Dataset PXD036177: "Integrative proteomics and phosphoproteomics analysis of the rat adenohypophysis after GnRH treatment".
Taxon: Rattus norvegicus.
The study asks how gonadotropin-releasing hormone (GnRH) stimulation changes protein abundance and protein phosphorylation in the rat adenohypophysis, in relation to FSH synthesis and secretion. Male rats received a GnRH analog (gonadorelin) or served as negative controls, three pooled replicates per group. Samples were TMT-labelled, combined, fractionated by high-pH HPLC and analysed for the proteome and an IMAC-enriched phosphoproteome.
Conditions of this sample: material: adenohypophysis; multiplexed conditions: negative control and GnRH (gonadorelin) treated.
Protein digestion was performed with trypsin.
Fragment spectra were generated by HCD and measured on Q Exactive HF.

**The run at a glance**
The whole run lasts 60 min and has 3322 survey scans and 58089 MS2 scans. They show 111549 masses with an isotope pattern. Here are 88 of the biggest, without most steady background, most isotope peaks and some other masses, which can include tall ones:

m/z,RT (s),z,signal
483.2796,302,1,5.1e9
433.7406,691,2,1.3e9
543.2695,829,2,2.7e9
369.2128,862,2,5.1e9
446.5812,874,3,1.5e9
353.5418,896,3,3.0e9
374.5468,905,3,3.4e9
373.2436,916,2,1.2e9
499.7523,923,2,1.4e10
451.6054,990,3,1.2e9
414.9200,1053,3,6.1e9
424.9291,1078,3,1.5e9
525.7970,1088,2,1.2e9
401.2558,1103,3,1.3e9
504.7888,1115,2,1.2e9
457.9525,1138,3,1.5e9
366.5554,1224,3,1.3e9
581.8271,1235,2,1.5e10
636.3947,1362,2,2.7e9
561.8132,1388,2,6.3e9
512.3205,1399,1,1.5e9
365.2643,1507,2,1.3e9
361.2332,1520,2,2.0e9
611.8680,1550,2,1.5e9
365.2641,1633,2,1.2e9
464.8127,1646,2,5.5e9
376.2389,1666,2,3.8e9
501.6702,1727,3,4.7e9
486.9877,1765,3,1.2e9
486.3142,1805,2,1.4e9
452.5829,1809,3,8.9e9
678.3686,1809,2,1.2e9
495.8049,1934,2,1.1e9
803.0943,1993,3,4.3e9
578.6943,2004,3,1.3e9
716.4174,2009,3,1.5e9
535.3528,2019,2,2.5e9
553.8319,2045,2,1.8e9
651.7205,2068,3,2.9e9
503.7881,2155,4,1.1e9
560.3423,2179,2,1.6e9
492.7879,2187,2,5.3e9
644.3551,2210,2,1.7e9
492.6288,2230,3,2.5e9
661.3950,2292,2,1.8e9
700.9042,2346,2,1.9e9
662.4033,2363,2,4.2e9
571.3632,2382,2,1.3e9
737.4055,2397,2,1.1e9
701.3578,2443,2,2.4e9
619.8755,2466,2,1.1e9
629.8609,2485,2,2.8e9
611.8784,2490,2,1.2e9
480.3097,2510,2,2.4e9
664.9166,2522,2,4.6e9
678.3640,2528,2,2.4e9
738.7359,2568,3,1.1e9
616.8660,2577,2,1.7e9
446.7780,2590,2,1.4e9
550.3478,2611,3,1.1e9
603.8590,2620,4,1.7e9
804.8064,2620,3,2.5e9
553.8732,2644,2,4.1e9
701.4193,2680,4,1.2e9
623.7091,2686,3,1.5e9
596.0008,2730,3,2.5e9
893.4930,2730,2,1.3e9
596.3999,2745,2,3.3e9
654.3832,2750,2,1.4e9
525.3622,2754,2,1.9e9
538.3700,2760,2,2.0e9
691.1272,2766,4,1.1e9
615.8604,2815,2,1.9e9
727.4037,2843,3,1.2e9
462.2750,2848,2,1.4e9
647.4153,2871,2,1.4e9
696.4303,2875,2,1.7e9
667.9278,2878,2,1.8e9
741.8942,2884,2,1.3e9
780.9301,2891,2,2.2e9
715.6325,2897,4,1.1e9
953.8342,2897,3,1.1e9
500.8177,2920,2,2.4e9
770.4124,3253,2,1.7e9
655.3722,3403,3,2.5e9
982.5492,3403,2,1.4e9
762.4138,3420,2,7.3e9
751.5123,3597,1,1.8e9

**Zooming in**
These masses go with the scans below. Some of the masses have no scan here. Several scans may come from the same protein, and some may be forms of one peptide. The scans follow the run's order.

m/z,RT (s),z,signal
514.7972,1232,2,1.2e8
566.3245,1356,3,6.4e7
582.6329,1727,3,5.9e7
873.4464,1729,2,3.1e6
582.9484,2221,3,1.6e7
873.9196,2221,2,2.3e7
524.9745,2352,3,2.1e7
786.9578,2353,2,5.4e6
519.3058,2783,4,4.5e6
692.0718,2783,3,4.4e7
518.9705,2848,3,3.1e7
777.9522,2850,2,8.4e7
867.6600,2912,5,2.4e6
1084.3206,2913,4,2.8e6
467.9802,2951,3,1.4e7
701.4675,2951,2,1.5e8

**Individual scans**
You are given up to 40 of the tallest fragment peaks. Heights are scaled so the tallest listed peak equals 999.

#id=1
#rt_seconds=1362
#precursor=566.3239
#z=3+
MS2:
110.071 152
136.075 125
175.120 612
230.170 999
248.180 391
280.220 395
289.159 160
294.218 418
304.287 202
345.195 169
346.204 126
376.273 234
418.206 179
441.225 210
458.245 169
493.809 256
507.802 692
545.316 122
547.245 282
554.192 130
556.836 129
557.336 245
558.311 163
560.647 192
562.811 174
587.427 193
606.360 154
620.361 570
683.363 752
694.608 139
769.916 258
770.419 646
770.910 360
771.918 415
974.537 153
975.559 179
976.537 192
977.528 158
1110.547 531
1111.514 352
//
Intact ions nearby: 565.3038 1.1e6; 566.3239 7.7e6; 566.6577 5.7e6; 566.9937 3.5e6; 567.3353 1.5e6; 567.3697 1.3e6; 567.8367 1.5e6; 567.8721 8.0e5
Matches:
#1 (+229.16)-K(+229.16)PNSEPQPWR (90%)
From: Receptor-type tyrosine-protein phosphatase N2 (Ptprn2, Q63475)
Fragment matches:
* 175.120 = y1
* 230.170 = whole tag
* 294.218 = b1 2+
* 441.225 = y3-NH3
* 458.245 = y3
* 507.802 = b5 2+
* 560.647 = parent-NH3 3+
* 587.427 = b1
* 620.361 = b7 2+
* 683.363 = y5
* 1110.547 = y9

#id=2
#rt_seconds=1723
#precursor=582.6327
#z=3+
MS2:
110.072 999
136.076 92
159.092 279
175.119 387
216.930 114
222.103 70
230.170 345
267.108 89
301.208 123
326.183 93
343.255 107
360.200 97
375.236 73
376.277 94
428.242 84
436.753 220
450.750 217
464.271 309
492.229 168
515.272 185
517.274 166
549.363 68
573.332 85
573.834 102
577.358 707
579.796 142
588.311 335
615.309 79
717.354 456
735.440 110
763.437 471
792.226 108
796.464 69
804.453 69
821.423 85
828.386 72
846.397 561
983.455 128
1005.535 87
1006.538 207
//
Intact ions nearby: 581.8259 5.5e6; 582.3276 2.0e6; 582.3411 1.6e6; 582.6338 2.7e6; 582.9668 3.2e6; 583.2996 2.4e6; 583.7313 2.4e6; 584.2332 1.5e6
Matches:
#1 (+229.16)-AYLWHEEASSPAR (99%)
From: Receptor-type tyrosine-protein phosphatase N2 (Ptprn2, Q63475)
Fragment matches:
* 110.072 = imm. H
* 136.076 = imm. Y
* 159.092 = imm. W
* 175.119 = y1
* 230.170 = whole tag
* 267.108 = int HE
* 301.208 = b1
* 326.183 = y3-NH3
* 450.750 = b5 2+
* 464.271 = b2
* 492.229 = y9 2+
* 515.272 = b6 2+
* 517.274 = y5
* 549.363 = a3
* 577.358 = b3
* 579.796 = b7 2+
* 588.311 = y6
* 615.309 = b8 2+
* 717.354 = y7
* 735.440 = a4
* 763.437 = b4
* 828.386 = y8-H2O
* 846.397 = y8
* 983.455 = y9

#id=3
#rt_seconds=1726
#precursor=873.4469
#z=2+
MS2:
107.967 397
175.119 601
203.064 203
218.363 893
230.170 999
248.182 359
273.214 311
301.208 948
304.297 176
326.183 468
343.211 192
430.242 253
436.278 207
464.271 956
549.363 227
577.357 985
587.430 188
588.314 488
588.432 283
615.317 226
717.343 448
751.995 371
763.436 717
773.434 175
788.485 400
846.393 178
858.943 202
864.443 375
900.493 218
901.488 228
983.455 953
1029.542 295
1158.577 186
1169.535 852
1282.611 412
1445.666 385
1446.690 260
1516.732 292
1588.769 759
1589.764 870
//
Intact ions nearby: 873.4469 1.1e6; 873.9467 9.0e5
Same neutral mass as scan 2, at another charge and at about the same time. Recurring here: scan 2's b2, b3, b4, b8 2+, y1, y6, y8 and y9.
Matches:
#1 (+229.16)-AYLWHEEASSPAR (99%)
From: Receptor-type tyrosine-protein phosphatase N2 (Ptprn2, Q63475)
Fragment matches:
* 175.119 = y1
* 230.170 = whole tag
* 273.214 = a1
* 301.208 = b1
* 326.183 = y3-NH3
* 343.211 = y3
* 430.242 = y4
* 436.278 = a2
* 464.271 = b2
* 549.363 = a3
* 577.357 = b3
* 588.314 = y6
* 615.317 = b8 2+
* 763.436 = b4
* 846.393 = y8
* 864.443 = parent-H2O 2+
* 900.493 = b5
* 901.488 = b5 iso1
* 983.455 = y9
* 1029.542 = b6
* 1158.577 = b7
* 1169.535 = y10
* 1282.611 = y11
* 1445.666 = y12

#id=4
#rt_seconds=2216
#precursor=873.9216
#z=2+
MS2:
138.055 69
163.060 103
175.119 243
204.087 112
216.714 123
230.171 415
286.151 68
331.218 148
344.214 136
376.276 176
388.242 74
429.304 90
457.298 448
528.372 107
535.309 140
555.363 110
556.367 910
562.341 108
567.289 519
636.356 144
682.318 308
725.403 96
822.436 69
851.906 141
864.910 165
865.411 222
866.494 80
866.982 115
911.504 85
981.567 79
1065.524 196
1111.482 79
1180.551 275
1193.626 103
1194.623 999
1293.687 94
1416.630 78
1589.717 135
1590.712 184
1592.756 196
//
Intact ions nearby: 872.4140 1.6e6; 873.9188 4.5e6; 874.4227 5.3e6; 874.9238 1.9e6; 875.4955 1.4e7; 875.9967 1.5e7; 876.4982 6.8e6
Matches:
#1 (+229.16)-TGFTWQDDYTQR (99%)
From: Receptor-type tyrosine-protein phosphatase N2 (Ptprn2, Q63475)
Fragment matches:
* 175.119 = y1
* 230.171 = whole tag
* 286.151 = y2-NH3
* 331.218 = b1
* 388.242 = b2
* 535.309 = b3
* 567.289 = y4
* 636.356 = b4
* 682.318 = y5
* 822.436 = b5
* 864.910 = parent-H2O 2+
* 865.411 = parent-NH3 2+
* 1065.524 = b7
* 1111.482 = y8
* 1180.551 = b8
* 1416.630 = y11

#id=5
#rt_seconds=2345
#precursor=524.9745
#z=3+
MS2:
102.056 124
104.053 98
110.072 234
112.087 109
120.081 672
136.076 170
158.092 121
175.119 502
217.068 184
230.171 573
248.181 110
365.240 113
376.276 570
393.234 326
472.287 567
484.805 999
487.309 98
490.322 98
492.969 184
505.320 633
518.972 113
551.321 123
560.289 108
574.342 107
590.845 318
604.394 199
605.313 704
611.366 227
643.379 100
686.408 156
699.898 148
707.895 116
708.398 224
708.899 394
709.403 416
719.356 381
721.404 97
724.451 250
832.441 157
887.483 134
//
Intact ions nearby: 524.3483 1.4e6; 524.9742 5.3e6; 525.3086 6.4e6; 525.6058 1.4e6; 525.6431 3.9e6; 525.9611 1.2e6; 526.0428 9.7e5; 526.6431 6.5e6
Matches:
#1 (+229.16)-YPDNLLRPLSR (99%)
From: Receptor-type tyrosine-protein phosphatase N2 (Ptprn2, Q63475)
Fragment matches:
* 112.087 = imm. R-NH3
* 136.076 = imm. Y
* 158.092 = y1-NH3
* 175.119 = y1
* 230.171 = whole tag
* 365.240 = a1
* 393.234 = b1
* 472.287 = y4
* 484.805 = y8 2+
* 518.972 = parent-H2O 3+
* 551.321 = b7 2+
* 590.845 = y10 2+
* 605.313 = b3
* 611.366 = y5-NH3
* 699.898 = b10 2+
* 709.403 = int PDNLLR
* 719.356 = b4
* 724.451 = y6-NH3
* 832.441 = b5

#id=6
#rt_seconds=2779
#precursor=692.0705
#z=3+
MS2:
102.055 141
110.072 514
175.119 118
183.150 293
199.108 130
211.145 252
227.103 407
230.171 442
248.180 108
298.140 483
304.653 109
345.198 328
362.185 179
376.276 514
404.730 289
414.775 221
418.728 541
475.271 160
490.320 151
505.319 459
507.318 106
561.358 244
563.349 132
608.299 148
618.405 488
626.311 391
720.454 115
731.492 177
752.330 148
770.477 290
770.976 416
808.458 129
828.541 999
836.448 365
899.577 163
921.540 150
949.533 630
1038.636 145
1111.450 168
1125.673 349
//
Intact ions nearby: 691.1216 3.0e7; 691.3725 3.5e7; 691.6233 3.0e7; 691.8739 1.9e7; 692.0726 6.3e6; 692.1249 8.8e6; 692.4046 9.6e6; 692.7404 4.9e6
Matches:
#1 (+229.16)-DHGSPLLPEAPLLEK(+229.16) (99%)
From: Receptor-type tyrosine-protein phosphatase N2 (Ptprn2, Q63475)
Fragment matches:
* 102.055 = imm. E
* 110.072 = imm. H
* 183.150 = int PL-CO
* 199.108 = int PE-CO
* 211.145 = int PL
* 227.103 = int PE
* 230.171 = whole tag
* 298.140 = int PEA
* 304.653 = b4-H2O 2+
* 345.198 = b1
* 362.185 = b5 2+
* 376.276 = y1
* 414.775 = y5 2+
* 418.728 = b6 2+
* 475.271 = b7 2+
* 505.319 = y2
* 608.299 = b4-H2O
* 618.405 = y3
* 626.311 = b4
* 731.492 = y4
* 808.458 = a6
* 828.541 = y5
* 836.448 = b6
* 899.577 = y6
* 921.540 = a7
* 949.533 = b7
* 1125.673 = y8

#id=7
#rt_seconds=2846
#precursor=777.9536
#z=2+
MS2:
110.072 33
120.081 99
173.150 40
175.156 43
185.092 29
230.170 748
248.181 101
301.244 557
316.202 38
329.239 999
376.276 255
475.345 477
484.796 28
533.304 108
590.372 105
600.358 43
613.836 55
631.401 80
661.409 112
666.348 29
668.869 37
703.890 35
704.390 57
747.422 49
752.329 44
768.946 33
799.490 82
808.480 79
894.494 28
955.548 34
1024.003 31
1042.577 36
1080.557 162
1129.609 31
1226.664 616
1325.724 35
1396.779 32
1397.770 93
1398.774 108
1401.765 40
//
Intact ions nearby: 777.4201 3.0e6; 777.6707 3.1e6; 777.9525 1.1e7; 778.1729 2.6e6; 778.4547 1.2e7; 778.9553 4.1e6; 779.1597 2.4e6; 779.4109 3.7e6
Matches:
#1 (+229.16)-VPSSFFADVK(+229.16) (99%)
From: Receptor-type tyrosine-protein phosphatase N2 (Ptprn2, Q63475)
Fragment matches:
* 120.081 = imm. F
* 185.092 = int PS
* 230.170 = whole tag
* 301.244 = a1
* 329.239 = b1
* 376.276 = y1
* 475.345 = y2
* 590.372 = y3
* 600.358 = b4
* 613.836 = y9 2+
* 661.409 = y4
* 747.422 = b5
* 768.946 = parent-H2O 2+
* 808.480 = y5
* 894.494 = b6
* 955.548 = y6
* 1042.577 = y7
* 1080.557 = b8
* 1129.609 = y8
* 1226.664 = y9

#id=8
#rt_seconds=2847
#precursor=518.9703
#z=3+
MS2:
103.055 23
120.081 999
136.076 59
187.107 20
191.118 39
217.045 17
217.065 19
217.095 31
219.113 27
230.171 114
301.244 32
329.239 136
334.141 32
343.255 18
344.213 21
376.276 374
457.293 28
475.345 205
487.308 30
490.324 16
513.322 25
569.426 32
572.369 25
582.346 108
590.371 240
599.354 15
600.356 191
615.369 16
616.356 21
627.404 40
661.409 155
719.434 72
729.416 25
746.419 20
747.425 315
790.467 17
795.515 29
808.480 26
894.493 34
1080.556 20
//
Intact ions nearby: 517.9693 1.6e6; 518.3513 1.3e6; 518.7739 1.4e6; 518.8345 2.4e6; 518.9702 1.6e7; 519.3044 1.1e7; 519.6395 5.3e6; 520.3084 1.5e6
Same neutral mass as scan 7, in a different charge state and at about the same time. Shared peaks include scan 7's b5, b6, b8, y1, y2, y3, y4 and y5.
Matches:
#1 (+229.16)-VPSSFFADVK(+229.16) (99%)
From: Receptor-type tyrosine-protein phosphatase N2 (Ptprn2, Q63475)
Fragment matches:
* 120.081 = imm. F
* 191.118 = int FA-CO
* 219.113 = int FA
* 230.171 = whole tag
* 301.244 = a1
* 329.239 = b1
* 334.141 = int FAD
* 376.276 = y1
* 475.345 = y2
* 513.322 = b3
* 582.346 = b4-H2O
* 590.371 = y3
* 600.356 = b4
* 661.409 = y4
* 719.434 = a5
* 729.416 = b5-H2O
* 747.425 = b5
* 790.467 = y5-H2O
* 808.480 = y5
* 894.493 = b6
* 1080.556 = b8

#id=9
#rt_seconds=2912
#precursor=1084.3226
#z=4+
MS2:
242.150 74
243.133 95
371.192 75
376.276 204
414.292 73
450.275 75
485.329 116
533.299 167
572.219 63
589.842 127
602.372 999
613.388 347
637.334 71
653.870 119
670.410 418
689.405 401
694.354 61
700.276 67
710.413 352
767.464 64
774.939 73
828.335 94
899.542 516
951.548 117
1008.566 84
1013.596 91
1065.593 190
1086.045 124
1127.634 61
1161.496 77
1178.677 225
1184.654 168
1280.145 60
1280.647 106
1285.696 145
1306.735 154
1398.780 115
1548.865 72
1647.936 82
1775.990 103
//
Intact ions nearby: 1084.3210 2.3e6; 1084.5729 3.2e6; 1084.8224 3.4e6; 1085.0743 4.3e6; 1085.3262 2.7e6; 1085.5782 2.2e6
Matches:
#1 (+229.16)-LAAQGPPSGGLQLEVQPSEEEQQGYILTGNNPLSPEK(+229.16) (99%)
From: Receptor-type tyrosine-protein phosphatase N2 (Ptprn2, Q63475)
Fragment matches:
* 242.150 = int LQ
* 243.133 = int LE
* 371.192 = int QLE
* 376.276 = y1
* 414.292 = b2
* 450.275 = y6 2+
* 485.329 = b3
* 572.219 = int PSEEE
* 602.372 = y3
* 613.388 = b4
* 670.410 = b5
* 689.405 = y4
* 700.276 = int PSEEEQ
* 767.464 = b6
* 899.542 = y6
* 951.548 = b8
* 1008.566 = b9
* 1065.593 = b10
* 1127.634 = y8
* 1178.677 = b11
* 1184.654 = y9
* 1280.145 = y21 2+
* 1280.647 = y21 2+ iso1
* 1285.696 = y10
* 1306.735 = b12
* 1398.780 = y11
* 1548.865 = b14
* 1647.936 = b15
* 1775.990 = b16

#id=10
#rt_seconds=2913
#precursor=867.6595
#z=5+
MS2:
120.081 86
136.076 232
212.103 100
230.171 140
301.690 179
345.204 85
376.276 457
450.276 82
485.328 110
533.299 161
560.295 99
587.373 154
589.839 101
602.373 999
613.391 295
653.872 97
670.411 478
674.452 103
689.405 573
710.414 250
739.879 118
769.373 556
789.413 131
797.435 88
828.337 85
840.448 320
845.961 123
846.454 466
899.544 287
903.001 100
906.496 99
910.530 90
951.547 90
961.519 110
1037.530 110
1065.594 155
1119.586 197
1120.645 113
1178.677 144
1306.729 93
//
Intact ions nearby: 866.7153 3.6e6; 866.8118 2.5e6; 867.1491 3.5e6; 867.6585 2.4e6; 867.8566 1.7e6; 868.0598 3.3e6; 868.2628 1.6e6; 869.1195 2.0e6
The same neutral mass as scan 9, in a different charge state and at about the same time. Recurring here: that scan's b10, b11, b12, y1, y3, y4, y6 and y6 2+.
Matches:
#1 (+229.16)-LAAQGPPSGGLQLEVQPSEEEQQGYILTGNNPLSPEK(+229.16) (90%)
From: Receptor-type tyrosine-protein phosphatase N2 (Ptprn2, Q63475)
Fragment matches:
* 136.076 = imm. Y
* 212.103 = int NP
* 230.171 = whole tag
* 301.690 = y3 2+
* 345.204 = y4 2+
* 376.276 = y1
* 450.276 = y6 2+
* 485.328 = b3
* 602.373 = y3
* 613.391 = b4
* 670.411 = b5
* 689.405 = y4
* 899.544 = y6
* 951.547 = b8
* 1065.594 = b10
* 1178.677 = b11
* 1306.729 = b12

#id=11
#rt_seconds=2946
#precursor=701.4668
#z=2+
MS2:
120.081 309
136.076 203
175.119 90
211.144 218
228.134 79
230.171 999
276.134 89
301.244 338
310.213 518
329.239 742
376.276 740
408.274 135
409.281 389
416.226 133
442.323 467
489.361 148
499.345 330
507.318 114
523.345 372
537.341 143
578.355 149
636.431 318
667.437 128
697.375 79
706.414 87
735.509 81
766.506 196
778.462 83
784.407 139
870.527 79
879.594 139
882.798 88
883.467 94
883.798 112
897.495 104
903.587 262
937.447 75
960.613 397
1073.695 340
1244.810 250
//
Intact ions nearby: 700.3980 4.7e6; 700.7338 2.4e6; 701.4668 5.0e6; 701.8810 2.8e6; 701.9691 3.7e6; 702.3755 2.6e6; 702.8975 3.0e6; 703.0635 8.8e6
Matches:
#1 (+229.16)-VLGPAVIFK(+229.16) (99%)
From: Receptor-type tyrosine-protein phosphatase N2 (Ptprn2, Q63475)
Fragment matches:
* 120.081 = imm. F
* 230.171 = whole tag
* 301.244 = a1
* 329.239 = b1
* 376.276 = y1
* 442.323 = b2
* 499.345 = b3
* 523.345 = y2
* 636.431 = y3
* 667.437 = b5
* 766.506 = b6
* 879.594 = b7
* 903.587 = y6
* 960.613 = y7
* 1073.695 = y8

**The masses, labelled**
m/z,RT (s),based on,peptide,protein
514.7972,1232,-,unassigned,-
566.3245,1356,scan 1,(+229.16)-K(+229.16)PNSEPQPWR,Ptprn2
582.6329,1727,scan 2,(+229.16)-AYLWHEEASSPAR,Ptprn2
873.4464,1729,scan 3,(+229.16)-AYLWHEEASSPAR,Ptprn2
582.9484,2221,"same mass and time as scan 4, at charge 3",(+229.16)-TGFTWQDDYTQR,Ptprn2
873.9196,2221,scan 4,(+229.16)-TGFTWQDDYTQR,Ptprn2
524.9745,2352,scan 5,(+229.16)-YPDNLLRPLSR,Ptprn2
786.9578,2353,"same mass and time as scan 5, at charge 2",(+229.16)-YPDNLLRPLSR,Ptprn2
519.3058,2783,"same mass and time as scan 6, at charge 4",(+229.16)-DHGSPLLPEAPLLEK(+229.16),Ptprn2
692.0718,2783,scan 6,(+229.16)-DHGSPLLPEAPLLEK(+229.16),Ptprn2
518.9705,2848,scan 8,(+229.16)-VPSSFFADVK(+229.16),Ptprn2
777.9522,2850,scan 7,(+229.16)-VPSSFFADVK(+229.16),Ptprn2
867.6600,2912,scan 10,(+229.16)-LAAQGPPSGGLQLEVQPSEEEQQGYILTGNNPLSPEK(+229.16),Ptprn2
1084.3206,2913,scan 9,(+229.16)-LAAQGPPSGGLQLEVQPSEEEQQGYILTGNNPLSPEK(+229.16),Ptprn2
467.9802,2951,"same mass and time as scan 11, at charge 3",(+229.16)-VLGPAVIFK(+229.16),Ptprn2
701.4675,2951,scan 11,(+229.16)-VLGPAVIFK(+229.16),Ptprn2

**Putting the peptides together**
- Scans 1, 2, 3, 4, 5, 6, 7, 8, 9, 10 and 11: 8 peptides of Receptor-type tyrosine-protein phosphatase N2 (Ptprn2, Q63475). These scans cover residues 91-102, 114-126, 209-219, 393-407, 448-457, 478-514 and 528-546 of its 1004 residues.